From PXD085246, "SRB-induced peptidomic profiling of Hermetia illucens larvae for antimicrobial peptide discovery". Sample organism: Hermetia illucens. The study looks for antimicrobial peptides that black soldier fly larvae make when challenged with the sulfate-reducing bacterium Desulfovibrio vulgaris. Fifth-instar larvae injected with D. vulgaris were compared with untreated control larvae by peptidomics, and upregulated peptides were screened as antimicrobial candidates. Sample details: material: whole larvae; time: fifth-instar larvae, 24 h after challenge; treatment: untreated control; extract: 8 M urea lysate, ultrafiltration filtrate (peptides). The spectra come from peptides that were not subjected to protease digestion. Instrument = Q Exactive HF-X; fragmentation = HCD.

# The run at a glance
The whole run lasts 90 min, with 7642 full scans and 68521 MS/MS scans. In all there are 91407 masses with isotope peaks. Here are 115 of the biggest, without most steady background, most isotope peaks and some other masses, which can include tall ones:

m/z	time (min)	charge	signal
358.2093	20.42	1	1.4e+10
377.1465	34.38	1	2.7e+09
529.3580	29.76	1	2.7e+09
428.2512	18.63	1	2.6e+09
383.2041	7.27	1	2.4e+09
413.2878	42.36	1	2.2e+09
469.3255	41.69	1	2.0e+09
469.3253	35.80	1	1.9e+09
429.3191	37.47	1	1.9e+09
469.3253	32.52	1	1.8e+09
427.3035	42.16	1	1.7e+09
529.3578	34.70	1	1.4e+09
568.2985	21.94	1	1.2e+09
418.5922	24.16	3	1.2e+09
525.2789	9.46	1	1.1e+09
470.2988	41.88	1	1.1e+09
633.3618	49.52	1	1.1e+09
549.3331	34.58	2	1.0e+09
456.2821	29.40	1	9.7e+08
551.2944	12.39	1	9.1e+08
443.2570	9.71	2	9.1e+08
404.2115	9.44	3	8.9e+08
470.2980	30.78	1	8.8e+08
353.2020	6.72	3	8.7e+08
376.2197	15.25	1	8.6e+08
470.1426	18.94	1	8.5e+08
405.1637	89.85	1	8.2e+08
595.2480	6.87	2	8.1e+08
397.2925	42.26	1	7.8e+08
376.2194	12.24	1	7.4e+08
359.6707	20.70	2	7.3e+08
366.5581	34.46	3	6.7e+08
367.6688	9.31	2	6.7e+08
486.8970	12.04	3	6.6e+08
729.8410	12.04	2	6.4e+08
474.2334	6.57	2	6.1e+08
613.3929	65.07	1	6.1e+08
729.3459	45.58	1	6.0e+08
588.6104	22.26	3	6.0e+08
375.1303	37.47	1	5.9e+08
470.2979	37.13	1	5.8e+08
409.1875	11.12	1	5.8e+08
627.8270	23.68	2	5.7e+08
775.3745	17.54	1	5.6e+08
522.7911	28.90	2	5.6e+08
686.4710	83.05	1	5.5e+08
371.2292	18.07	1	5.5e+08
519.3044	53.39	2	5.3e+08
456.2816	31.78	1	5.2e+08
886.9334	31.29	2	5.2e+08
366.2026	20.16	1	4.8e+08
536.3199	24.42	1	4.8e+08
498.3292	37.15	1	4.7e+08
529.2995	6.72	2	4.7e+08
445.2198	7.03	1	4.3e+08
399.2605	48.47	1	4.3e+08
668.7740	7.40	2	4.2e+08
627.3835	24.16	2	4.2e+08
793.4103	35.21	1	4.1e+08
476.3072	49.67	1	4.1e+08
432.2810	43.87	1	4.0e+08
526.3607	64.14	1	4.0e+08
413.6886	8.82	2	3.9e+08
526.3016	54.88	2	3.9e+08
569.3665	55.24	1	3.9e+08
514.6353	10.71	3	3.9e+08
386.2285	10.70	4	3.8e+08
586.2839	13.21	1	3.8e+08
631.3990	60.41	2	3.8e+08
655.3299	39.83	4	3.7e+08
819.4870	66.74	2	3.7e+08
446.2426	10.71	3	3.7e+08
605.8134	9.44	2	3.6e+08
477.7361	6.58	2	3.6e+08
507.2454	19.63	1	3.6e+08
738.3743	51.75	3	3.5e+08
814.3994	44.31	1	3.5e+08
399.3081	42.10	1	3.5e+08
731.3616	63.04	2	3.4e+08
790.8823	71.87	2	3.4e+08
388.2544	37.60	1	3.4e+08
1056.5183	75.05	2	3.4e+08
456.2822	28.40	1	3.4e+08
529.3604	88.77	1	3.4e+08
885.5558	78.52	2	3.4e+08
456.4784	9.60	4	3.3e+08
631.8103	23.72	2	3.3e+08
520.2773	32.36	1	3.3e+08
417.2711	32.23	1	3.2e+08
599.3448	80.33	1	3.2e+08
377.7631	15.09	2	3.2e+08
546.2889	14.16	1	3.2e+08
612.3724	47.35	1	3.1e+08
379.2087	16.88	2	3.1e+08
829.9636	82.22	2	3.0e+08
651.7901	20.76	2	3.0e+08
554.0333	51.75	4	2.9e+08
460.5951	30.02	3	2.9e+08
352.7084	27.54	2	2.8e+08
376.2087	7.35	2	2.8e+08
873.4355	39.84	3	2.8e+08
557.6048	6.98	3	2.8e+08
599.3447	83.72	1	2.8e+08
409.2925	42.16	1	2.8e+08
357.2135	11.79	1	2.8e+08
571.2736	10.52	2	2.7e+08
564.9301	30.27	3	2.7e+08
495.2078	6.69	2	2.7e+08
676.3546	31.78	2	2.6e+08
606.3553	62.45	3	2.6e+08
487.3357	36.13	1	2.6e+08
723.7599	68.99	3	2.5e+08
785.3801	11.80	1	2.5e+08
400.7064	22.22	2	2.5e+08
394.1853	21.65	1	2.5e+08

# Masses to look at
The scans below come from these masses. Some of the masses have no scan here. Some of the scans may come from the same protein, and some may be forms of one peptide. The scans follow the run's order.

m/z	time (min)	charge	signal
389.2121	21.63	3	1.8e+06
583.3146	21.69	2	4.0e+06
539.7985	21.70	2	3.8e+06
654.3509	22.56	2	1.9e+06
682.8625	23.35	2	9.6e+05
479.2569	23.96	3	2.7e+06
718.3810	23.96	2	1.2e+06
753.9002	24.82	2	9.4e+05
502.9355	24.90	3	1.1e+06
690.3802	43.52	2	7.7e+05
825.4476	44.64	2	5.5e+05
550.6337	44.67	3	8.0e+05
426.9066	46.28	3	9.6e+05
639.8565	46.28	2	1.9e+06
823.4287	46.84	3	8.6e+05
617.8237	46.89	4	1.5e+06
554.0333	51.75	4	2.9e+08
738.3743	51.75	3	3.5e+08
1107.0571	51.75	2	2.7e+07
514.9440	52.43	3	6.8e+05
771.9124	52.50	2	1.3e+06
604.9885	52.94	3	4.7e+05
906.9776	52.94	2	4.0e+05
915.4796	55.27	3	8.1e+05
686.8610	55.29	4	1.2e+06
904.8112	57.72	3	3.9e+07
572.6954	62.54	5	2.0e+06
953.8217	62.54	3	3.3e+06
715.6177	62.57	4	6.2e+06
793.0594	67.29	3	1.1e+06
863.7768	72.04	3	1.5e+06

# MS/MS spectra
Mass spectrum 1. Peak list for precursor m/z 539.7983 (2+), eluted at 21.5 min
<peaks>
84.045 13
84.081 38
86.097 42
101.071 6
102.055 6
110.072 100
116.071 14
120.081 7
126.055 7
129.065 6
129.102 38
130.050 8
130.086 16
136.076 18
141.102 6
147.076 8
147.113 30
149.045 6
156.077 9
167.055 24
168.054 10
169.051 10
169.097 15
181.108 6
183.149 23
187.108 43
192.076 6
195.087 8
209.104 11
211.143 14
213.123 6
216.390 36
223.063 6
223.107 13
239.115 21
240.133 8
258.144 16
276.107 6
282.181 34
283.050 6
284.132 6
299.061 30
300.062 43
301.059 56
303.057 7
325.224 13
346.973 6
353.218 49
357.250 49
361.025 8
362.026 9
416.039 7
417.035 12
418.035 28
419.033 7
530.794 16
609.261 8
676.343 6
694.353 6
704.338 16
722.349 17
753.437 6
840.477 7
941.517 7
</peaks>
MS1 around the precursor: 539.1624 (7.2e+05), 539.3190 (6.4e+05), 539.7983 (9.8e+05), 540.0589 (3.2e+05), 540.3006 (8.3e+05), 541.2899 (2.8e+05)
Ions assigned: 110.072 H immonium, 357.250 y3, 86.097 L/I immonium, 129.102 y1-H2O, 84.081 K-NH3 immonium, 147.113 y1, 239.115 b2, 722.349 b7, 704.338 b7-H2O, 530.794 precursor-H2O++, 130.086 y1-NH3, 84.045 E-H2O immonium, 609.261 b6, 840.477 y8, 941.517 y9, 753.437 y7, 102.055 E immonium, 694.353 a7
Possible peptides:
1. HTSPEGIPIK, almost certain, 99%
From: Pupal cuticle protein Edg-78E (HERILL_LOCUS13155, A0A7R8V147)

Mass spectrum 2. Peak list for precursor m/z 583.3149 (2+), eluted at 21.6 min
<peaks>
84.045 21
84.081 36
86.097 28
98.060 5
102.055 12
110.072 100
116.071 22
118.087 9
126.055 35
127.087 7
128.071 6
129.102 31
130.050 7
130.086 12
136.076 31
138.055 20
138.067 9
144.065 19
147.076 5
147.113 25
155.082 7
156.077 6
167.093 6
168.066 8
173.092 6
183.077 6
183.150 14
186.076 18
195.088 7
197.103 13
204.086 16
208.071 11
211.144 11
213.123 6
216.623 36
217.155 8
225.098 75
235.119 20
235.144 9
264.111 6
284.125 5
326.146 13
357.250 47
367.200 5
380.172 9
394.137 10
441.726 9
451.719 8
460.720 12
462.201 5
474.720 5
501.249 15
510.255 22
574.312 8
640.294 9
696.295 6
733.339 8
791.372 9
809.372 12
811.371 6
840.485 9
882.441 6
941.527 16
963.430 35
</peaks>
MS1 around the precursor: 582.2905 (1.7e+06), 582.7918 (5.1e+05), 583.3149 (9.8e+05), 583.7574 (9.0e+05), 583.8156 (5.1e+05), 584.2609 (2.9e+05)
Compared with scan 1, the neutral mass is about 87.03 Da heavier. Recurring here: scan 1's y1, y3, y8 and y9. Shifted by that mass: scan 1's b2 to 326.146 (b3 here), b6 to 696.295 (b7 here), b7 to 809.372 (b8 here).
Ions assigned: 110.072 H immonium, 225.098 b2, 357.250 y3, 84.081 K-NH3 immonium, 129.102 y1-H2O, 86.097 L/I immonium, 147.113 y1, 84.045 E-H2O immonium, 941.527 y9, 183.150 int IP-CO, 326.146 b3, 197.103 a2, 102.055 E immonium, 809.372 b8, 130.086 y1-NH3, 211.144 int IP, 840.485 y8, 791.372 b8-H2O, 574.312 precursor-H2O++, 696.295 b7, 284.125 int PEG
Possible peptides:
1. SHTSPEGIPIK, almost certain, 99%
From: Pupal cuticle protein Edg-78E (HERILL_LOCUS13155, A0A7R8V147)

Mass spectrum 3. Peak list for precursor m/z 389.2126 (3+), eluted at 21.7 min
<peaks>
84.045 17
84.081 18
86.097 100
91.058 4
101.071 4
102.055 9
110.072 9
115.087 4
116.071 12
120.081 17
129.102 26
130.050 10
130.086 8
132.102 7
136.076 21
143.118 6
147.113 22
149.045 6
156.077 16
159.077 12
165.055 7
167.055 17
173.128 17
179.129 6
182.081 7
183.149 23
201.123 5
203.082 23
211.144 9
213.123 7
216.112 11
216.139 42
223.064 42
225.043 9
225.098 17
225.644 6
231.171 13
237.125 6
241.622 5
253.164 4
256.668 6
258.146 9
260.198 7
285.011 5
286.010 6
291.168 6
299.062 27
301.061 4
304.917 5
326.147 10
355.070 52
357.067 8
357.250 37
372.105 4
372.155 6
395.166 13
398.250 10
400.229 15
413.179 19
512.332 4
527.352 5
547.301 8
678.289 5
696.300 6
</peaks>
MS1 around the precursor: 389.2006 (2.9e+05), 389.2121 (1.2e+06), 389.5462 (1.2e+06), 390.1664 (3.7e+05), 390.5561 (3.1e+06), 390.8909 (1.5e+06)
The same neutral mass as scan 2, at another charge and at about the same time. Shared peaks include scan 2's b2, b3, b7, y1 and y3.
Ions assigned: 86.097 L/I immonium, 357.250 y3, 129.102 y1-H2O, 147.113 y1, 413.179 b4, 84.081 K-NH3 immonium, 84.045 E-H2O immonium, 225.098 b2, 395.166 b4-H2O, 326.147 b3, 102.055 E immonium, 110.072 H immonium, 130.086 y1-NH3, 260.198 y2, 179.129 y3++, 696.300 b7, 527.352 y5, 678.289 b7-H2O
Possible peptides:
1. SHTSPEGIPIK, almost certain, 99%
From: Pupal cuticle protein Edg-78E (HERILL_LOCUS13155, A0A7R8V147)

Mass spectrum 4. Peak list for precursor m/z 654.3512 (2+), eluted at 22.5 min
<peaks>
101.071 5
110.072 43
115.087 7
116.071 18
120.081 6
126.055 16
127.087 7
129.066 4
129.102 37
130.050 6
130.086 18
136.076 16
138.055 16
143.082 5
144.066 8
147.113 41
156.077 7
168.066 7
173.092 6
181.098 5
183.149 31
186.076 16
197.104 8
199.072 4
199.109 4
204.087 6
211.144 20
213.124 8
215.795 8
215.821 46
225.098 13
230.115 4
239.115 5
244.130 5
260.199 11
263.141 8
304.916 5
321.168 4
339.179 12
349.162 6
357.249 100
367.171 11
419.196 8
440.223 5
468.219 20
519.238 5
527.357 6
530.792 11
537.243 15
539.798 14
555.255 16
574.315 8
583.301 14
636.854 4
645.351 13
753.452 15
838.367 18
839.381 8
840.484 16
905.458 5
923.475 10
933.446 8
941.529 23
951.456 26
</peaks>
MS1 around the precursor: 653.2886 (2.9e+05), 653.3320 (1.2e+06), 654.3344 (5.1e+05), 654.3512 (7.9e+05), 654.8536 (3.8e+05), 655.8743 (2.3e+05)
Against scan 3, this peptide measures about 142.07 Da heavier. The peaks in common include scan 3's y1, y2, y3 and y5. Shifted by that mass: that scan's b2 to 367.171 (b4 here), b3 to 468.219 (b5 here), b4 to 555.255 (b6 here), b7 to 838.367 (b9 here).
Ions assigned: 357.249 y3, 110.072 H immonium, 147.113 y1, 129.102 y1-H2O, 183.149 int IP-CO, 951.456 b10, 941.529 y9, 468.219 b5, 211.144 int IP, 130.086 y1-NH3, 838.367 b9, 555.255 b6, 840.484 y8, 537.243 b6-H2O, 753.452 y7, 539.798 y10++, 645.351 precursor-H2O++, 225.098 int SH, 339.179 a4, 367.171 b4, 530.792 y10-H2O++, 260.199 y2, 933.446 b10-H2O, 574.315 y11-H2O++, 197.104 int SH-CO, 115.087 a2, 349.162 b4-H2O, 527.357 y5, 143.082 b2, 239.115 int HT, 440.223 a5, 230.115 b3
Possible peptides:
1. AASHTSPEGIPIK, almost certain, 99%
From: Pupal cuticle protein Edg-78E (HERILL_LOCUS13155, A0A7R8V147)

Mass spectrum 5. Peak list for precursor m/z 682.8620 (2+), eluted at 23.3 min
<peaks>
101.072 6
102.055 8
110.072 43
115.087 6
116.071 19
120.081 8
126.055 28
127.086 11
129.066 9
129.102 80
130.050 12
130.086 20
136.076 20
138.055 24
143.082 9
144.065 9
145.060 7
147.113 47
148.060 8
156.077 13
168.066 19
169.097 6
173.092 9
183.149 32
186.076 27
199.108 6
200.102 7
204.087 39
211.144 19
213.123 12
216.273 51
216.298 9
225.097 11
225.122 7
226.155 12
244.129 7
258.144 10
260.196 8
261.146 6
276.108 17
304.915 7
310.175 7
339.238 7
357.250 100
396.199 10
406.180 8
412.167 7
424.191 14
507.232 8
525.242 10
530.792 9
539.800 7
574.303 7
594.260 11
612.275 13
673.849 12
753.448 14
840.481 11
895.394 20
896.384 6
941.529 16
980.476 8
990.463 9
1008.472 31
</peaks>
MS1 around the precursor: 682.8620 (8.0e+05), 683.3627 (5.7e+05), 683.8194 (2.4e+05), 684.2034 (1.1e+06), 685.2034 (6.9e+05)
Compared with scan 4, the neutral mass is about 57.02 Da heavier. Recurring here: that scan's y1, y2, y3, y7, y8, y9 and y10++. Moved by the same mass: that scan's b2 to 200.102 (b3 here), b4 to 424.191 (b5 here), b5 to 525.242 (b6 here), b6 to 612.275 (b7 here), b9 to 895.394 (b10 here).
Ions assigned: 357.250 y3, 129.102 y1-H2O, 147.113 y1, 110.072 H immonium, 183.149 int IP-CO, 1008.472 b11, 130.086 y1-NH3, 895.394 b10, 211.144 int IP, 941.529 y9, 424.191 b5, 753.448 y7, 612.275 b7, 673.849 precursor-H2O++, 594.260 b7-H2O, 840.481 y8, 225.097 int SH, 396.199 a5, 525.242 b6, 129.066 b2, 530.792 y10-H2O++, 143.082 int AA, 990.463 b11-H2O, 260.196 y2, 102.055 E immonium, 406.180 b5-H2O, 980.476 a11, 507.232 b6-H2O, 539.800 y10++, 200.102 b3, 339.238 y3-H2O, 574.303 y11-H2O++, 101.072 a2, 115.087 int AA-CO
Possible peptides:
1. GAASHTSPEGIPIK, almost certain, 99%
From: Pupal cuticle protein Edg-78E (HERILL_LOCUS13155, A0A7R8V147)

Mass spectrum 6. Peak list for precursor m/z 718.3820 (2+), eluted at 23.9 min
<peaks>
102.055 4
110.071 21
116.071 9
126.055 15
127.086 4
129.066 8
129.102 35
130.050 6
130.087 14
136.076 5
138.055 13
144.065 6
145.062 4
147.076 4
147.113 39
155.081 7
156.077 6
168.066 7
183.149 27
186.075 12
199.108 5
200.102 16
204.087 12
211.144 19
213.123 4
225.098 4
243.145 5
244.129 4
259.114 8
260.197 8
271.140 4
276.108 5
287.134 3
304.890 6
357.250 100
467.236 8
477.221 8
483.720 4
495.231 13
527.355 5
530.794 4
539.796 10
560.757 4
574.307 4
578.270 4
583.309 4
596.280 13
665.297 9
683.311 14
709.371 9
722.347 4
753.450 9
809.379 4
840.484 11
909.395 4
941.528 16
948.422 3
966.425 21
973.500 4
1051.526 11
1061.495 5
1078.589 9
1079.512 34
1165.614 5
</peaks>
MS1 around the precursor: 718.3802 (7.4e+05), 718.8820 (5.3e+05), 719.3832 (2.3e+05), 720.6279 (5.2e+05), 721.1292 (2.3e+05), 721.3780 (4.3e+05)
Relative to scan 5, the neutral mass is about 71.04 Da heavier. The peaks in common include scan 5's y1, y2, y3, y7, y8, y9 and y10++. Moved by the same mass: that scan's b2 to 200.102 (b3 here), b3 to 271.140 (b4 here), b5 to 495.231 (b6 here), b6 to 596.280 (b7 here), b7 to 683.311 (b8 here).
Ions assigned: 357.250 y3, 147.113 y1, 129.102 y1-H2O, 1079.512 b12, 183.149 int IP-CO, 110.071 H immonium, 966.425 b11, 211.144 int IP, 200.102 b3, 941.528 y9, 683.311 b8, 130.087 y1-NH3, 495.231 b6, 596.280 b7, 840.484 y8, 539.796 y10++, 665.297 b8-H2O, 709.371 precursor-H2O++, 1078.589 y10, 753.450 y7, 467.236 a6, 129.066 b2, 477.221 b6-H2O, 260.197 y2, 1165.614 y11, 527.355 y5, 243.145 a4, 1061.495 b12-H2O, 574.307 y11-H2O++, 530.794 y10-H2O++, 102.055 E immonium, 225.098 int SH, 578.270 b7-H2O, 583.309 y11++, 483.720 b11++, 271.140 b4, 948.422 b11-H2O, 287.134 int GAAS
Possible peptides:
1. AGAASHTSPEGIPIK, almost certain, 99%
From: Pupal cuticle protein Edg-78E (HERILL_LOCUS13155, A0A7R8V147)

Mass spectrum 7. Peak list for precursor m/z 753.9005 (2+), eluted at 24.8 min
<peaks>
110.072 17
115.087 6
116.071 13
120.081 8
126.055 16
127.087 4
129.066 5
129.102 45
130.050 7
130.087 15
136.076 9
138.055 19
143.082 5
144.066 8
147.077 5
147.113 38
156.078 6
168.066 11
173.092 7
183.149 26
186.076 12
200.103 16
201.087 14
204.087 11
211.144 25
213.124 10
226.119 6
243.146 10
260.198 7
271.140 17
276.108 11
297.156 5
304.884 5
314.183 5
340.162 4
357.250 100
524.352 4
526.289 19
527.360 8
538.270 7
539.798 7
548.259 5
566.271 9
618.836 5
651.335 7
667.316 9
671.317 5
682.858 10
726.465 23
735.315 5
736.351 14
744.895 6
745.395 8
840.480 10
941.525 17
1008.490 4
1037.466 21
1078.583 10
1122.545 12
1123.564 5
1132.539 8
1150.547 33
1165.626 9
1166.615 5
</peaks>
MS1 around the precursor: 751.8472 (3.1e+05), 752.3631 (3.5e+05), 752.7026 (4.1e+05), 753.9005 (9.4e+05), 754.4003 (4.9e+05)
Against scan 6, this peptide measures about 71.04 Da heavier. Recurring here: scan 6's y2, y3, y5, y8, y9, y10, y10++ and y11. Moved by the same mass: scan 6's b2 to 200.103 (b3 here), b3 to 271.140 (b4 here), b6 to 566.271 (b7 here), b7 to 667.316 (b8 here), b11 to 1037.466 (b12 here).
Ions assigned: 357.250 y3, 129.102 y1-H2O, 147.113 y1, 1150.547 b13, 183.149 int IP-CO, 211.144 int IP, 1037.466 b12, 110.072 H immonium, 271.140 b4, 941.525 y9, 200.103 b3, 130.087 y1-NH3, 243.146 a4, 1078.583 y10, 840.480 y8, 682.858 y14++, 667.316 b8, 1165.626 y11, 566.271 b7, 745.395 precursor-NH3++, 527.360 y5, 1132.539 b13-H2O, 538.270 a7, 260.198 y2, 539.798 y10++, 744.895 precursor-H2O++, 115.087 a2, 129.066 int AG, 618.836 y12++, 548.259 b7-H2O, 143.082 b2
Possible peptides:
1. AAGAASHTSPEGIPIK, almost certain, 99%
From: Pupal cuticle protein Edg-78E (HERILL_LOCUS13155, A0A7R8V147)

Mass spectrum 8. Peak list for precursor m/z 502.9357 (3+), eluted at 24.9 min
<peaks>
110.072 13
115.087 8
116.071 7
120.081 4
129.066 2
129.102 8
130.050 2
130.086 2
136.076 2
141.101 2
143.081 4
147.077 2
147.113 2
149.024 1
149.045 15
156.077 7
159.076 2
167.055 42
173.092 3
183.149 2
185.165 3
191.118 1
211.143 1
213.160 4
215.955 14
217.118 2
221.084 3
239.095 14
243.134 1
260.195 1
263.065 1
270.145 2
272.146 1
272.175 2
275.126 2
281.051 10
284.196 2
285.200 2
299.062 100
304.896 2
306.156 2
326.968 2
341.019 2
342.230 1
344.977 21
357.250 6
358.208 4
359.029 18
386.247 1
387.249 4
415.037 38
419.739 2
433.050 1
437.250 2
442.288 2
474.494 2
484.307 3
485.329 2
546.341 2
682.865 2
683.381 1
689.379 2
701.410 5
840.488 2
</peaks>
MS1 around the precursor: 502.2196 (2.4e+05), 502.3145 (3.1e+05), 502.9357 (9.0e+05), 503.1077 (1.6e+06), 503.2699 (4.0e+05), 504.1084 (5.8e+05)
The same neutral mass as scan 7, at another charge and at about the same time. The peaks in common include that scan's b2, y1, y2, y3, y8 and y14++.
Ions assigned: 110.072 H immonium, 129.102 y1-H2O, 115.087 a2, 357.250 y3, 143.081 b2, 147.113 y1, 130.086 y1-NH3, 682.865 y14++, 840.488 y8, 260.195 y2
Possible peptides:
1. AAGAASHTSPEGIPIK, highly likely, 90%
From: Pupal cuticle protein Edg-78E (HERILL_LOCUS13155, A0A7R8V147)

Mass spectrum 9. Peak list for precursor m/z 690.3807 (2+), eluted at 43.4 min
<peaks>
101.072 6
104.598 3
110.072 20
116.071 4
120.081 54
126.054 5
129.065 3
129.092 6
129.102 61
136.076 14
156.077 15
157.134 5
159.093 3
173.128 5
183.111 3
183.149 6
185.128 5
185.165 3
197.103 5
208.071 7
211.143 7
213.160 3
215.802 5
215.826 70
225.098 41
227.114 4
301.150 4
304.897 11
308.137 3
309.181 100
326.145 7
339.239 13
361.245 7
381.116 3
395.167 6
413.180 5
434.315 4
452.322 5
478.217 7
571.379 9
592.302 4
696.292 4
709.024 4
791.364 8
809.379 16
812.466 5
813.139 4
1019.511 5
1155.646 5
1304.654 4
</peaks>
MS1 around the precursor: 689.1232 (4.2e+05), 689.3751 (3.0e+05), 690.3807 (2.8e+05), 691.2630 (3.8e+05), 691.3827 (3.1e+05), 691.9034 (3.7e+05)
Relative to scan 3, this peptide measures about 214.13 Da heavier. Shared peaks include scan 3's b2, b3, b4 and b7. Moved by the same mass: scan 3's y1 to 361.245 (y3 here), y3 to 571.379 (y5 here).
Ions assigned: 225.098 b2, 110.072 H immonium, 809.379 b8, 339.239 int PIK, 571.379 y5, 791.364 b8-H2O, 361.245 y3, 326.145 b3, 395.167 b4-H2O, 197.103 a2, 1019.511 b10, 452.322 int IPIK, 413.180 b4, 1155.646 y11, 696.292 b7, 308.137 b3-H2O
Possible peptides:
1. SHTSPEGIPIKLT, almost certain, 99%
From: Pupal cuticle protein Edg-78E (HERILL_LOCUS13155, A0A7R8V147)

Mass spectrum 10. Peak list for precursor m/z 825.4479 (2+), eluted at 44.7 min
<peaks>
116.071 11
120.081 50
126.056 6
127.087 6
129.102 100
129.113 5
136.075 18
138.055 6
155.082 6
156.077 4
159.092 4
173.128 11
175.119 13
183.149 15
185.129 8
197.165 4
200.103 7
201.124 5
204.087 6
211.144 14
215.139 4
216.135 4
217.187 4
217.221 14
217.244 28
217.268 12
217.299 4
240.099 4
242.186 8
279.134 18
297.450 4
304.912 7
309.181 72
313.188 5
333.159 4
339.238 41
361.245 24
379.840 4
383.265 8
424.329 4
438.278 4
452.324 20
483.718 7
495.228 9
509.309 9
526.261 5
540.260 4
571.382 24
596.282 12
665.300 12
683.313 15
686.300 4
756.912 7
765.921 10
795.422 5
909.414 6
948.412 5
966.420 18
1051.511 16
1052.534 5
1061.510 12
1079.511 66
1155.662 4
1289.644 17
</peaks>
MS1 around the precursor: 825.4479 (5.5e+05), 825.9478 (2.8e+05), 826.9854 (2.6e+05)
Compared with scan 6, this peptide measures about 214.13 Da heavier. Shared peaks include that scan's b3, b6, b7, b8, b11, b11++ and b12. Shifted by that mass: that scan's y1 to 361.245 (y3 here), y3 to 571.382 (y5 here), y9 to 1155.662 (y11 here).
Ions assigned: 1079.511 b12, 339.238 int PIK, 361.245 y3, 571.382 y5, 452.324 int IPIK, 966.420 b11, 1289.644 b14, 1051.511 a12, 683.313 b8, 665.300 b8-H2O, 1061.510 b12-H2O, 596.282 b7, 765.921 b16++, 495.228 b6, 483.718 b11++, 756.912 b16-H2O++, 200.103 b3, 909.414 b10, 948.412 b11-H2O, 540.260 b12++, 1155.662 y11, 215.139 y2-H2O, 333.159 b8-H2O++
Possible peptides:
1. AGAASHTSPEGIPIKLT, almost certain, 99%
From: Pupal cuticle protein Edg-78E (HERILL_LOCUS13155, A0A7R8V147)

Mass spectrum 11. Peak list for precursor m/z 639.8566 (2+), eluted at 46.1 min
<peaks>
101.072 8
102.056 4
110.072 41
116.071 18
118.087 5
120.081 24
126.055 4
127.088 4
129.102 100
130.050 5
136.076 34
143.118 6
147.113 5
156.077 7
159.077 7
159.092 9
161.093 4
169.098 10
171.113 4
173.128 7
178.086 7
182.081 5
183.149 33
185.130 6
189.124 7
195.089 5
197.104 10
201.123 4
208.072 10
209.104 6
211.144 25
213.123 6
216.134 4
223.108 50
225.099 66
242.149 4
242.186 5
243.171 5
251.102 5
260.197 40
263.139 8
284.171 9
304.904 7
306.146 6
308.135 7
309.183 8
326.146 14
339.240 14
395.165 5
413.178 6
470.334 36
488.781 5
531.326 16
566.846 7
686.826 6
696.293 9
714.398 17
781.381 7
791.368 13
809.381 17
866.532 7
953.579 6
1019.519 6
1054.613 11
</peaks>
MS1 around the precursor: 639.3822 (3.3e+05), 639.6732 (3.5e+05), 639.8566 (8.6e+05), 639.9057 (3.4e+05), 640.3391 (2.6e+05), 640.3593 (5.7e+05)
Relative to scan 9, the neutral mass is about 101.05 Da lighter. Shared peaks include scan 9's b2, b3, b4, b7, b8 and b10. Moved by the same mass: that scan's y3 to 260.197 (y2 here), y5 to 470.334 (y4 here), y11 to 1054.613 (y10 here).
Ions assigned: 225.099 b2, 110.072 H immonium, 260.197 y2, 470.334 y4, 809.381 b8, 339.240 int PIK, 326.146 b3, 791.368 b8-H2O, 1054.613 y10, 197.104 a2, 696.293 b7, 308.135 b3-H2O, 781.381 a8, 866.532 y8, 1019.519 b10, 953.579 y9, 413.178 b4, 395.165 b4-H2O, 243.171 y2-NH3, 242.186 y2-H2O, 102.056 E immonium
Possible peptides:
1. SHTSPEGIPIKL, almost certain, 99%
From: Pupal cuticle protein Edg-78E (HERILL_LOCUS13155, A0A7R8V147)

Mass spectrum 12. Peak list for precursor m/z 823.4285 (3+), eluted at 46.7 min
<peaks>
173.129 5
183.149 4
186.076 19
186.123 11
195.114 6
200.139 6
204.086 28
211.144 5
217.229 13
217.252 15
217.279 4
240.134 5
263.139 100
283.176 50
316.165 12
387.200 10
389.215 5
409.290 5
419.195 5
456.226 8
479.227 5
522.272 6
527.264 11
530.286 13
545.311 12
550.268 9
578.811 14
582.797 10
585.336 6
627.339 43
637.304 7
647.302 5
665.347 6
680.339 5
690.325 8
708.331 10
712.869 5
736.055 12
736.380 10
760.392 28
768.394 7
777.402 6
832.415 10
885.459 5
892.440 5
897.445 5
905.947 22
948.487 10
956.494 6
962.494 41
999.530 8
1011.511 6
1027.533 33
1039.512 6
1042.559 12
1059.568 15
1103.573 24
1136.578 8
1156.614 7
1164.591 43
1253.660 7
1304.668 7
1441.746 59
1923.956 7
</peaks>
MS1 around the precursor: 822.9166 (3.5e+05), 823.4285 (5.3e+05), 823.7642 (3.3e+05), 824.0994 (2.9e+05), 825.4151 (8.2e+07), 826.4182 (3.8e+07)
Ions assigned: 263.139 y2, 1441.746 y12, 283.176 int PGK, 1164.591 b10, 962.494 b16++, 1027.533 b9, 760.392 int PYKEEL, 1103.573 b19++, 905.947 b15++, 545.311 y5, 186.123 int GK, 582.797 b10++, 832.415 b14-H2O++, 999.530 a9, 768.394 b13-NH3++, 1923.956 b16, 585.336 b5, 956.494 b8, 885.459 b7, 647.302 int PYKEE, 389.215 int PYK, 211.144 int LP, 183.149 int LP-CO
Possible peptides:
1. VRSLEWNAAHPYKEELPGKPF, almost certain, 99%
From: Pupal cuticle protein Edg-78E (HERILL_LOCUS13155, A0A7R8V147)

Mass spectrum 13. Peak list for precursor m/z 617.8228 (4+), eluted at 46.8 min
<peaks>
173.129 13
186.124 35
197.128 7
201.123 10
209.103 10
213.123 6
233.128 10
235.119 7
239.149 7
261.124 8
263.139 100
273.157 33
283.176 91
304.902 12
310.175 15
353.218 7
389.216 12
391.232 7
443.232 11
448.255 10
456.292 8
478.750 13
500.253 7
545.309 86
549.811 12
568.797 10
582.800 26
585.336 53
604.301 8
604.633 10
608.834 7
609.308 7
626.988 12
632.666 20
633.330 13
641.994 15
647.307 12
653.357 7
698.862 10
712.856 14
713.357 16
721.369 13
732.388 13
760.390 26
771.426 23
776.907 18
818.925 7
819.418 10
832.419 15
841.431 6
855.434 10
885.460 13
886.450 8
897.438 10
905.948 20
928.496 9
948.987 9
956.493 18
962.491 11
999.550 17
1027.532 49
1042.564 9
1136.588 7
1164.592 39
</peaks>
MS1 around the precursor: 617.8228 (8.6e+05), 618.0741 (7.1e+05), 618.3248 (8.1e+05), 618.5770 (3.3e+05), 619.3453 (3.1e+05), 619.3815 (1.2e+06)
The same neutral mass as scan 12, in a different charge state and at about the same time. The peaks in common include scan 12's b8, b9, b10, b10++, b15++, b16++, y2 and y5.
Ions assigned: 263.139 y2, 283.176 int PGK, 545.309 y5, 585.336 b5, 1027.532 b9, 1164.592 b10, 186.124 int GK, 273.157 y5++, 760.390 int PYKEEL, 582.800 b10++, 905.948 b15++, 956.493 b8, 776.907 b13++, 713.357 b12++ isotope, 832.419 b14-H2O++, 641.994 b16+++, 712.856 b12++, 721.369 y12++, 885.460 b7, 478.750 b8++, 173.129 int SL-CO, 389.216 int PYK, 647.307 int PYKEE, 962.491 b16++, 443.232 b7++, 209.103 int AH, 448.255 y4, 897.438 b15-NH3++, 201.123 int SL, 233.128 int PY-CO, 604.633 b15+++ isotope, 928.496 a8, 261.124 int PY, 604.301 b15+++, 456.292 b4, 235.119 int HP, 239.149 b2-NH3, 391.232 y3, 841.431 b14++
Possible peptides:
1. VRSLEWNAAHPYKEELPGKPF, almost certain, 99%
From: Pupal cuticle protein Edg-78E (HERILL_LOCUS13155, A0A7R8V147)

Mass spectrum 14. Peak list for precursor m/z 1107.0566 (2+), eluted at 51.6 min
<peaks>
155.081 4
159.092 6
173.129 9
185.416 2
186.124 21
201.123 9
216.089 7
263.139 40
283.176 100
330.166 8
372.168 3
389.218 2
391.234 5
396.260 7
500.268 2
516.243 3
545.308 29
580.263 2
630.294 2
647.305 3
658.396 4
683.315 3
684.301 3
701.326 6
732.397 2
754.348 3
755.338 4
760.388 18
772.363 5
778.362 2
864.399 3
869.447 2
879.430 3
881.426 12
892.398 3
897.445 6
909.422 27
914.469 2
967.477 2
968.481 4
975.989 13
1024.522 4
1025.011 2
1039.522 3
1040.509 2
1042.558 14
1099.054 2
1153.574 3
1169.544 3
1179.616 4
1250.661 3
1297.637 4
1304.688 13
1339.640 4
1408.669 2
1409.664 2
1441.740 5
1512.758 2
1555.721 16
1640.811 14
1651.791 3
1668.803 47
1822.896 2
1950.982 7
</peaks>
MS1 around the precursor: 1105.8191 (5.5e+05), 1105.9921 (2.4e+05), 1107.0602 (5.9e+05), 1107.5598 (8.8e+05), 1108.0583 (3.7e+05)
Against scan 13, this peptide measures about 255.16 Da lighter. The peaks in common include scan 13's y2, y3 and y5. Shifted by that mass: that scan's b4 to 201.123 (b2 here), b5 to 330.166 (b3 here), b7 to 630.294 (b5 here), b8 to 701.326 (b6 here), b9 to 772.363 (b7 here).
Ions assigned: 283.176 int PGK, 1668.803 b14, 263.139 y2, 545.308 y5, 909.422 b8, 186.124 int GK, 760.388 int PYKEEL, 1555.721 b13, 1640.811 a14, 1304.688 y11, 975.989 b17++, 881.426 a8, 201.123 b2, 173.129 a2, 330.166 b3, 396.260 int LPGK, 1950.982 b17, 701.326 b6, 159.092 W immonium, 772.363 b7, 1441.740 y12, 391.234 y3, 155.081 int PG, 658.396 y6, 755.338 b7-NH3, 1297.637 b11, 1024.522 b18++, 892.398 b8-NH3, 1169.544 b10, 683.315 b6-H2O, 516.243 b4, 754.348 b7-H2O, 372.168 int WNA, 684.301 b6-NH3, 647.305 int PYKEE, 1409.664 b12-H2O isotope, 500.268 int KEEL, 389.218 int PYK, 778.362 b13++, 967.477 b17-NH3++, 630.294 b5, 1408.669 b12-H2O
Possible peptides:
1. SLEWNAAHPYKEELPGKPF, almost certain, 99%
From: Pupal cuticle protein Edg-78E (HERILL_LOCUS13155, A0A7R8V147)

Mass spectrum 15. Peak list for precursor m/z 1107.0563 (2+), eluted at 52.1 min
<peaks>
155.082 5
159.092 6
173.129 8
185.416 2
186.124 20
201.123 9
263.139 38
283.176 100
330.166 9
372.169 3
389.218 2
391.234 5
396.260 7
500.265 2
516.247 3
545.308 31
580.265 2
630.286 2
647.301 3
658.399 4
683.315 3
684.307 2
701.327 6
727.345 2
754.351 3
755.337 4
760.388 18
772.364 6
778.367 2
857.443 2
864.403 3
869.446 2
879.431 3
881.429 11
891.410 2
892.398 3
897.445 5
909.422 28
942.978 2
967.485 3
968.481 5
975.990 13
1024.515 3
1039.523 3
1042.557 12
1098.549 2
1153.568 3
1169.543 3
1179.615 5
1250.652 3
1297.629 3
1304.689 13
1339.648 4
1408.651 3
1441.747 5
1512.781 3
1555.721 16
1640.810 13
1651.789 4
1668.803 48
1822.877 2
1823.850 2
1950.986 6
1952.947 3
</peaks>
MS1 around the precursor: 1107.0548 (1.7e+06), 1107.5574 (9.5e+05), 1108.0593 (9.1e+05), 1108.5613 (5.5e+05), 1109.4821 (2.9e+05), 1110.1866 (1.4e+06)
Same precursor as scan 14. Recurring here: that scan's b17++, b18++, y2, y3, y5, y6, y11 and y12.
Ions assigned: 283.176 int PGK, 1668.803 b14, 263.139 y2, 545.308 y5, 909.422 b8, 186.124 int GK, 760.388 int PYKEEL, 1555.721 b13, 1304.689 y11, 1640.810 a14, 975.990 b17++, 881.429 a8, 330.166 b3, 201.123 b2, 173.129 a2, 396.260 int LPGK, 1950.986 b17, 159.092 W immonium, 701.327 b6, 772.364 b7, 1441.747 y12, 391.234 y3, 155.082 int PG, 658.399 y6, 1651.789 b14-NH3, 755.337 b7-NH3, 1169.543 b10, 1297.629 b11, 683.315 b6-H2O, 1024.515 b18++, 647.301 int PYKEE, 892.398 b8-NH3, 754.351 b7-H2O, 372.169 int WNA, 1512.781 y13, 516.247 b4, 967.485 b17-NH3++, 630.286 b5, 1098.549 precursor-NH3++, 891.410 b8-H2O, 1822.877 b16, 778.367 b13++, 389.218 int PYK
Possible peptides:
1. SLEWNAAHPYKEELPGKPF, almost certain, 99%
From: Pupal cuticle protein Edg-78E (HERILL_LOCUS13155, A0A7R8V147)

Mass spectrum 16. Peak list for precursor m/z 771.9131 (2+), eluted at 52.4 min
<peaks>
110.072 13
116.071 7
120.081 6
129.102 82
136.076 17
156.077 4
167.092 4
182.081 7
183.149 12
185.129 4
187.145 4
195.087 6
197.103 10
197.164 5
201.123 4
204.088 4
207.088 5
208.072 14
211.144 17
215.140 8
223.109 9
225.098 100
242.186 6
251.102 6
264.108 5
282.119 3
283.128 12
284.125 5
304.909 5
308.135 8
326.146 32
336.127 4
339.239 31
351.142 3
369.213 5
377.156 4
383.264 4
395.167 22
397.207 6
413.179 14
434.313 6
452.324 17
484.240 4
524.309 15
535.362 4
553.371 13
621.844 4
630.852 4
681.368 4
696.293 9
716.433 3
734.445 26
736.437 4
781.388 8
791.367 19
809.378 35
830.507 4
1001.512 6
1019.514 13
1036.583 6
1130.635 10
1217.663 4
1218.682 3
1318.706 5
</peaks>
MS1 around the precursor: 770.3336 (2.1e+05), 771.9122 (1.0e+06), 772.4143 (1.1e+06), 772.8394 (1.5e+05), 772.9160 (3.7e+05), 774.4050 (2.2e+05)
Against scan 9, the neutral mass is about 163.06 Da heavier. Recurring here: that scan's b2, b3, b4, b7, b8 and b10. Moved by the same mass: that scan's y3 to 524.309 (y4 here), y5 to 734.445 (y6 here), y11 to 1318.706 (y12 here).
Ions assigned: 225.098 b2, 809.378 b8, 326.146 b3, 339.239 int PIK, 734.445 y6, 395.167 b4-H2O, 791.367 b8-H2O, 136.076 Y immonium, 452.324 int IPIK, 211.144 int IP, 524.309 y4, 413.179 b4, 553.371 int PIKLT, 1019.514 b10, 110.072 H immonium, 283.128 y2, 183.149 int IP-CO, 1130.635 y10, 197.103 a2, 696.293 b7, 781.388 a8, 215.140 int LT, 308.135 b3-H2O, 182.081 y1, 1001.512 b10-H2O, 242.186 int IK, 397.207 int PEGI, 1318.706 y12, 207.088 b2-H2O, 284.125 int PEG, 830.507 y7-NH3, 1217.663 y11, 187.145 int LT-CO, 621.844 b12-H2O++, 630.852 b12++, 681.368 b13++, 716.433 y6-H2O
Possible peptides:
1. SHTSPEGIPIKLTY, almost certain, 99%
From: Pupal cuticle protein Edg-78E (HERILL_LOCUS13155, A0A7R8V147)

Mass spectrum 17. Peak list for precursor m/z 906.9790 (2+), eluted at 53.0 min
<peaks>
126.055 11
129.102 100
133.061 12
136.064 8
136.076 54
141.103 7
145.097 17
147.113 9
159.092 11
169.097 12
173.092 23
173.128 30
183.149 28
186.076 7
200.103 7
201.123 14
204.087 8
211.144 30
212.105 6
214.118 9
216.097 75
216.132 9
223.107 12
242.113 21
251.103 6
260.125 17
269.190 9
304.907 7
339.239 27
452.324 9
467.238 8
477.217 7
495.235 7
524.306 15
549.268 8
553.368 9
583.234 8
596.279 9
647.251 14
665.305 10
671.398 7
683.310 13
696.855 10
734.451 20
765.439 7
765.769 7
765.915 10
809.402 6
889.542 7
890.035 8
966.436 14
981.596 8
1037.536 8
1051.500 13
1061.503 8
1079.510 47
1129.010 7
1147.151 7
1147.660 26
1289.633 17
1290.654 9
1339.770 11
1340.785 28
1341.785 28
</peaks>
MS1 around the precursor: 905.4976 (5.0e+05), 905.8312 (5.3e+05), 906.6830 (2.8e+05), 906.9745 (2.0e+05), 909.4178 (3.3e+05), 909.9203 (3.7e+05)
Compared with scan 10, this peptide measures about 163.06 Da heavier. The peaks in common include scan 10's b3, b6, b7, b8, b11, b12, b14 and b16++. Moved by the same mass: that scan's y3 to 524.306 (y4 here), y5 to 734.451 (y6 here).
Ions assigned: 136.076 Y immonium, 1079.510 b12, 339.239 int PIK, 734.451 y6, 1289.633 b14, 524.306 y4, 966.436 b11, 683.310 b8, 665.305 b8-H2O, 765.915 b16++, 596.279 b7, 452.324 int IPIK, 553.368 int PIKLT, 1061.503 b12-H2O, 467.238 a6, 477.217 b6-H2O, 200.103 b3, 495.235 b6
Possible peptides:
1. AGAASHTSPEGIPIKLTY, highly likely, 90%
From: Pupal cuticle protein Edg-78E (HERILL_LOCUS13155, A0A7R8V147)

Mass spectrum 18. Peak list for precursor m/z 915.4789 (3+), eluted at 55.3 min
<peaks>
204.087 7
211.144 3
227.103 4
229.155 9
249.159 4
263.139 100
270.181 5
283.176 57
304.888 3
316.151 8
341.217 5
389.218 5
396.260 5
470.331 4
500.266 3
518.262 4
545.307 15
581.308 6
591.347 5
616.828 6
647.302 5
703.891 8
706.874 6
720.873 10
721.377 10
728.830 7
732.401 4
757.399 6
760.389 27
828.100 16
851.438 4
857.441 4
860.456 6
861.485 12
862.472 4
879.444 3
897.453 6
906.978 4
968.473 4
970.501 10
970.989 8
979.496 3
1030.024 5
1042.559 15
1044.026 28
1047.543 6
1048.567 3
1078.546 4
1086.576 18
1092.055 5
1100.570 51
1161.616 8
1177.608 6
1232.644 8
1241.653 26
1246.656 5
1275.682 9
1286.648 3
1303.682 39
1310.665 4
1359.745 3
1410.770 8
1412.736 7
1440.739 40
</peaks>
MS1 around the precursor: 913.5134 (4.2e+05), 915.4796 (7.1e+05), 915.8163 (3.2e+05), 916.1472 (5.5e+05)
Relative to scan 12, the neutral mass is about 276.15 Da heavier. The peaks in common include that scan's y2 and y5. Moved by the same mass: that scan's b5 to 861.485 (b7 here), b7 to 1161.616 (b9 here), b8 to 1232.644 (b10 here), b9 to 1303.682 (b11 here), b10 to 1440.739 (b12 here).
Ions assigned: 263.139 y2, 283.176 int PGK, 1100.570 b18++, 1440.739 b12, 1303.682 b11, 1044.026 b17++, 760.389 b13-H2O++, 1241.653 b21++, 545.307 y5, 861.485 b7, 721.377 y12++, 720.873 b12++, 970.501 b16-H2O++, 1275.682 a11, 1232.644 b10, 970.989 b16-NH3++, 1161.616 b9, 1177.608 b20++, 616.828 b10++, 581.308 b9++, 647.302 int PYKEE, 396.260 int LPGK, 389.218 int PYK, 1092.055 b18-NH3++, 249.159 a2, 518.262 int PYKE, 979.496 b16++, 211.144 int LP, 1286.648 b11-NH3
Possible peptides:
1. YIVRSLEWNAAHPYKEELPGKPF, almost certain, 99%
From: Pupal cuticle protein Edg-78E (HERILL_LOCUS13155, A0A7R8V147)

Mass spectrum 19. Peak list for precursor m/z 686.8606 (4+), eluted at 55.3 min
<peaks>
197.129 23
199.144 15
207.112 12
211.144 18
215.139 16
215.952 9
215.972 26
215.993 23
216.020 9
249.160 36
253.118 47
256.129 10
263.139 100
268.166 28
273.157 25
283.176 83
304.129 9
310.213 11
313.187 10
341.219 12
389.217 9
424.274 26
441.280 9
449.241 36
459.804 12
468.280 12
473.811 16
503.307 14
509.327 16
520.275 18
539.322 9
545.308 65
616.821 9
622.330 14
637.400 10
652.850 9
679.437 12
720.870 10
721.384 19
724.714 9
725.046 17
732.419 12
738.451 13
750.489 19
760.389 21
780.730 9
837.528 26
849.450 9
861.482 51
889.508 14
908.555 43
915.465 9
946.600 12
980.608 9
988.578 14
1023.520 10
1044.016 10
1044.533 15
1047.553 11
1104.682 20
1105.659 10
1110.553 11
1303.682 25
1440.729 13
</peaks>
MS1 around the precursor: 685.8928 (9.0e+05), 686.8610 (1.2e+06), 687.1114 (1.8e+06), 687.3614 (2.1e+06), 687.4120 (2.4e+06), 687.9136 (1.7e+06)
The same neutral mass as scan 18, in a different charge state and at about the same time. Recurring here: that scan's b10++, b11, b12, b12++, b17++, y2, y5 and y12++.
Ions assigned: 263.139 y2, 283.176 int PGK, 545.308 y5, 861.482 b7, 249.160 a2, 268.166 int LPG, 273.157 y5++, 1303.682 b11, 760.389 b13-H2O++, 721.384 y12++, 1440.729 b12, 1047.553 b8, 1044.016 b17++, 720.870 b12++, 389.217 int PYK, 652.850 y11++, 616.821 b10++, 849.450 y15++
Possible peptides:
1. YIVRSLEWNAAHPYKEELPGKPF, highly likely, 90%
From: Pupal cuticle protein Edg-78E (HERILL_LOCUS13155, A0A7R8V147)

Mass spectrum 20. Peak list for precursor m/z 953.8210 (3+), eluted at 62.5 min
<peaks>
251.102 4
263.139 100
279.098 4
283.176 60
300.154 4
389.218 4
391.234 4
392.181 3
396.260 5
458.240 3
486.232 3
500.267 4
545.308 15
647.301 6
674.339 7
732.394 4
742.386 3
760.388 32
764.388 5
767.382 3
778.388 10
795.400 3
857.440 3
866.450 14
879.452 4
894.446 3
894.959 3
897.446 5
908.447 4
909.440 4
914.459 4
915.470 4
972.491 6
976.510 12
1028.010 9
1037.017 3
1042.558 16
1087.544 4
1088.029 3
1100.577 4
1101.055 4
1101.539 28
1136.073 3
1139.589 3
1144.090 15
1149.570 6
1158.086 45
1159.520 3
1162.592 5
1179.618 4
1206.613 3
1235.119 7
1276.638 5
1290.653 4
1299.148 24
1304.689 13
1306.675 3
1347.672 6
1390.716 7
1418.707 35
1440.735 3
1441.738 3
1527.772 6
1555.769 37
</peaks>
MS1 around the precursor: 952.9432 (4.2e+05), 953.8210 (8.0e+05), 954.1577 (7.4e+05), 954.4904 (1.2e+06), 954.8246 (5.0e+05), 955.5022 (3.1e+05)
Relative to scan 18, the neutral mass is about 115.03 Da heavier. Recurring here: scan 18's y2 and y5. Moved by the same mass, divided by the ion's charge: that scan's b7 to 976.510 (b8 here), b9 to 1276.638 (b10 here), b10 to 1347.672 (b11 here), b10++ to 674.339 (b11++ here), b11 to 1418.707 (b12 here).
Ions assigned: 263.139 y2, 283.176 int PGK, 1158.086 b19++, 1555.769 b13, 1418.707 b12, 760.388 int PYKEEL, 1101.539 b18++, 545.308 y5, 1304.689 y11, 976.510 b8, 778.388 b13++, 1028.010 b17-H2O++, 1235.119 b21++, 1390.716 a12, 674.339 b11++, 1347.672 b11, 1527.772 a13, 647.301 int PYKEE, 972.491 b16++, 1149.570 b19-NH3++, 1162.592 b9, 396.260 int LPGK, 1276.638 b10, 389.218 int PYK, 279.098 b2, 908.447 b15++, 251.102 a2, 391.234 y3, 1290.653 b22-NH3++, 1037.017 b17++, 1441.738 y12, 1206.613 b20++, 392.181 b3
Possible peptides:
1. DYIVRSLEWNAAHPYKEELPGKPF, almost certain, 99%
From: Pupal cuticle protein Edg-78E (HERILL_LOCUS13155, A0A7R8V147)

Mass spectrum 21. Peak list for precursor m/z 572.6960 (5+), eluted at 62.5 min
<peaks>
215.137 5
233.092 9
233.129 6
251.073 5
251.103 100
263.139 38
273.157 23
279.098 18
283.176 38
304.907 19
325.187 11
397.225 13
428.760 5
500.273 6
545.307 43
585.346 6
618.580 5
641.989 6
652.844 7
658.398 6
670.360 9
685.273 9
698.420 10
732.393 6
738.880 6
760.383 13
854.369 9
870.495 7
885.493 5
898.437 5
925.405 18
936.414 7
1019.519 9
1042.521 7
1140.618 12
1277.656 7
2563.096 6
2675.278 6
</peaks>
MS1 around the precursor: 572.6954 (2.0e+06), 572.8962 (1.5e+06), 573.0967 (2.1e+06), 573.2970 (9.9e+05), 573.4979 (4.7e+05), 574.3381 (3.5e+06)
Same neutral mass as scan 20, at another charge and at about the same time. The peaks in common include that scan's b2, y2 and y5.
Ions assigned: 251.103 a2, 545.307 y5, 283.176 int PGK, 263.139 y2, 273.157 y5++, 279.098 b2, 760.383 int PYKEEL, 652.844 y11++, 500.273 int KEEL, 658.398 y6
Possible peptides:
1. DYIVRSLEWNAAHPYKEELPGKPF, about even, 60%
From: Pupal cuticle protein Edg-78E (HERILL_LOCUS13155, A0A7R8V147), if the peptide is right

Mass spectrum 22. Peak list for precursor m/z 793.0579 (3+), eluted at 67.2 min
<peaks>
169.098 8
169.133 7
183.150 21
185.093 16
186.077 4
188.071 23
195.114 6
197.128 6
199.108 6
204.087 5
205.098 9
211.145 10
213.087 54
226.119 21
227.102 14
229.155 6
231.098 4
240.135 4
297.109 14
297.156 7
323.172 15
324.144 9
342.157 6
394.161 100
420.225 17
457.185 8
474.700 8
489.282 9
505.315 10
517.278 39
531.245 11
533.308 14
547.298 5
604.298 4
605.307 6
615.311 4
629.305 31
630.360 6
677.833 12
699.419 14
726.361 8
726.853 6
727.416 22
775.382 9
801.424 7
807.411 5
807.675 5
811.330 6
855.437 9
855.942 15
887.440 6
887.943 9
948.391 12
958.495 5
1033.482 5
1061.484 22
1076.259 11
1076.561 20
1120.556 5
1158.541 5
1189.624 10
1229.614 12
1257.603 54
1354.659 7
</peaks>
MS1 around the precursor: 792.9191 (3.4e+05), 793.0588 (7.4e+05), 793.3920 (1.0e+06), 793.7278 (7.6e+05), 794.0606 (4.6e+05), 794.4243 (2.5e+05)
Ions assigned: 394.161 y3, 1257.603 b12, 517.278 int PPPPQ, 629.305 b12++, 1061.484 b10, 420.225 int PPPQ, 323.172 int PPQ, 297.109 y2, 533.308 int PPQPI, 1229.614 a12, 948.391 b9, 677.833 b13++, 531.245 b10++, 887.943 b17++ isotope, 457.185 b4, 474.700 b9++, 726.361 b14++, 1354.659 b13, 811.330 b8, 887.440 b17++, 342.157 int GFH, 605.307 int PEGAHL, 630.360 int PPPQPI, 1033.482 a10, 1120.556 y10, 1158.541 b11, 604.298 y5
Possible peptides:
1. DGFHPEGAHLPVPPPPQPIPDY, almost certain, 99%
From: Pupal cuticle protein Edg-78E (HERILL_LOCUS13155, A0A7R8V147)

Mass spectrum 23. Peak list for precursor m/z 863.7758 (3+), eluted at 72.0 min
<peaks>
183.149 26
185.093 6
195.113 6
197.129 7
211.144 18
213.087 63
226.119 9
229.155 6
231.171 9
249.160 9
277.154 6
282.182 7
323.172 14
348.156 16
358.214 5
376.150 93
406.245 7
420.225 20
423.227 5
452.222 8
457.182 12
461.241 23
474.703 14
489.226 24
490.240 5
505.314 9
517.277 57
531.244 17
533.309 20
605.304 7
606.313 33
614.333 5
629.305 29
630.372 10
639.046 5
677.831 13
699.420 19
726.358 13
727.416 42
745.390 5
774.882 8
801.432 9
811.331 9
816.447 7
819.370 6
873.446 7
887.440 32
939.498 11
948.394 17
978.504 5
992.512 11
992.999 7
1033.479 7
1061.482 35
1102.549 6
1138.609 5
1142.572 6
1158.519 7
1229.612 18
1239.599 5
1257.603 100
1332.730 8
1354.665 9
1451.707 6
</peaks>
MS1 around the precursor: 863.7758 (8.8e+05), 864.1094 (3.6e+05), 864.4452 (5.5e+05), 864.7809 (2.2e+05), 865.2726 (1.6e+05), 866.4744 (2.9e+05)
Against scan 22, the neutral mass is about 212.15 Da heavier. Recurring here: that scan's b10++, b11, b12, b12++, b13, b13++, b14++ and b17++. Shifted by that mass: scan 22's y3 to 606.313 (y5 here), y5 to 816.447 (y7 here), y10 to 1332.730 (y12 here).
Ions assigned: 1257.603 b12, 376.150 int PDY, 517.277 int PPPPQ, 1061.482 b10, 606.313 y5, 887.440 b17++, 629.305 b12++, 420.225 int PPPQ, 533.309 int PPQPI, 1229.612 a12, 948.394 b9, 531.244 b10++, 323.172 int PPQ, 474.703 b9++, 677.831 b13++, 726.358 b14++, 457.182 b4, 992.512 b19++, 811.331 b8, 1354.665 b13, 231.171 y2, 774.882 b15++, 1332.730 y12, 1033.479 a10, 1158.519 b11, 605.304 int PEGAHL, 816.447 y7, 1451.707 b14, 1138.609 y10, 423.227 int PIPD, 614.333 int PPPPQP, 1239.599 b12-H2O
Possible peptides:
1. DGFHPEGAHLPVPPPPQPIPDYIV, almost certain, 99%
From: Pupal cuticle protein Edg-78E (HERILL_LOCUS13155, A0A7R8V147)

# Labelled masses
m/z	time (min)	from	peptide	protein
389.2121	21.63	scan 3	SHTSPEGIPIK	Pupal cuticle protein Edg-78E (A0A7R8V147)
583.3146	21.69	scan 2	SHTSPEGIPIK	Pupal cuticle protein Edg-78E (A0A7R8V147)
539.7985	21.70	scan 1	HTSPEGIPIK	Pupal cuticle protein Edg-78E (A0A7R8V147)
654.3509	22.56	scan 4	AASHTSPEGIPIK	Pupal cuticle protein Edg-78E (A0A7R8V147)
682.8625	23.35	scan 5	GAASHTSPEGIPIK	Pupal cuticle protein Edg-78E (A0A7R8V147)
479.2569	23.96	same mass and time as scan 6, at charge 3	AGAASHTSPEGIPIK	Pupal cuticle protein Edg-78E (A0A7R8V147)
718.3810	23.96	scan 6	AGAASHTSPEGIPIK	Pupal cuticle protein Edg-78E (A0A7R8V147)
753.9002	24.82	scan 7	AAGAASHTSPEGIPIK	Pupal cuticle protein Edg-78E (A0A7R8V147)
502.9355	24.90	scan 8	AAGAASHTSPEGIPIK	Pupal cuticle protein Edg-78E (A0A7R8V147)
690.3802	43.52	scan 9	SHTSPEGIPIKLT	Pupal cuticle protein Edg-78E (A0A7R8V147)
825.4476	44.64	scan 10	AGAASHTSPEGIPIKLT	Pupal cuticle protein Edg-78E (A0A7R8V147)
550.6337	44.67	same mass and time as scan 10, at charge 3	AGAASHTSPEGIPIKLT	Pupal cuticle protein Edg-78E (A0A7R8V147)
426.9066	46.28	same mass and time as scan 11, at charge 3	SHTSPEGIPIKL	Pupal cuticle protein Edg-78E (A0A7R8V147)
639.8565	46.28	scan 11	SHTSPEGIPIKL	Pupal cuticle protein Edg-78E (A0A7R8V147)
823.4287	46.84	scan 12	VRSLEWNAAHPYKEELPGKPF	Pupal cuticle protein Edg-78E (A0A7R8V147)
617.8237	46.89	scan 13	VRSLEWNAAHPYKEELPGKPF	Pupal cuticle protein Edg-78E (A0A7R8V147)
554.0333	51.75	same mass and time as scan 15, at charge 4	SLEWNAAHPYKEELPGKPF	Pupal cuticle protein Edg-78E (A0A7R8V147)
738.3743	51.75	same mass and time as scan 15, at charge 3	SLEWNAAHPYKEELPGKPF	Pupal cuticle protein Edg-78E (A0A7R8V147)
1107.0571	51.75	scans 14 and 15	SLEWNAAHPYKEELPGKPF	Pupal cuticle protein Edg-78E (A0A7R8V147)
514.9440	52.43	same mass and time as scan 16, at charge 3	SHTSPEGIPIKLTY	Pupal cuticle protein Edg-78E (A0A7R8V147)
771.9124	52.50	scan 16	SHTSPEGIPIKLTY	Pupal cuticle protein Edg-78E (A0A7R8V147)
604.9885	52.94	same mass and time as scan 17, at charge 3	AGAASHTSPEGIPIKLTY	Pupal cuticle protein Edg-78E (A0A7R8V147)
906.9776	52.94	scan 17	AGAASHTSPEGIPIKLTY	Pupal cuticle protein Edg-78E (A0A7R8V147)
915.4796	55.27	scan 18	YIVRSLEWNAAHPYKEELPGKPF	Pupal cuticle protein Edg-78E (A0A7R8V147)
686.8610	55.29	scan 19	YIVRSLEWNAAHPYKEELPGKPF	Pupal cuticle protein Edg-78E (A0A7R8V147)
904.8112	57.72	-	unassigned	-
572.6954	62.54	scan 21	DYIVRSLEWNAAHPYKEELPGKPF (uncertain)	Pupal cuticle protein Edg-78E (A0A7R8V147), if the peptide is right
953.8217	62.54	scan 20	DYIVRSLEWNAAHPYKEELPGKPF	Pupal cuticle protein Edg-78E (A0A7R8V147)
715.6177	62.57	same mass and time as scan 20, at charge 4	DYIVRSLEWNAAHPYKEELPGKPF	Pupal cuticle protein Edg-78E (A0A7R8V147)
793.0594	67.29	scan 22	DGFHPEGAHLPVPPPPQPIPDY	Pupal cuticle protein Edg-78E (A0A7R8V147)
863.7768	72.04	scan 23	DGFHPEGAHLPVPPPPQPIPDYIV	Pupal cuticle protein Edg-78E (A0A7R8V147)

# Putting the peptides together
- Scans 1, 2, 3, 4, 5, 6, 7, 8, 9, 10, 11, 12, 13, 14, 15, 16, 17, 18, 19, 20, 22 and 23: 17 peptides of Pupal cuticle protein Edg-78E (HERILL_LOCUS13155, A0A7R8V147). These scans cover residues 64-82 and 87-130 of its 130 residues. Scan 21 may belong here too.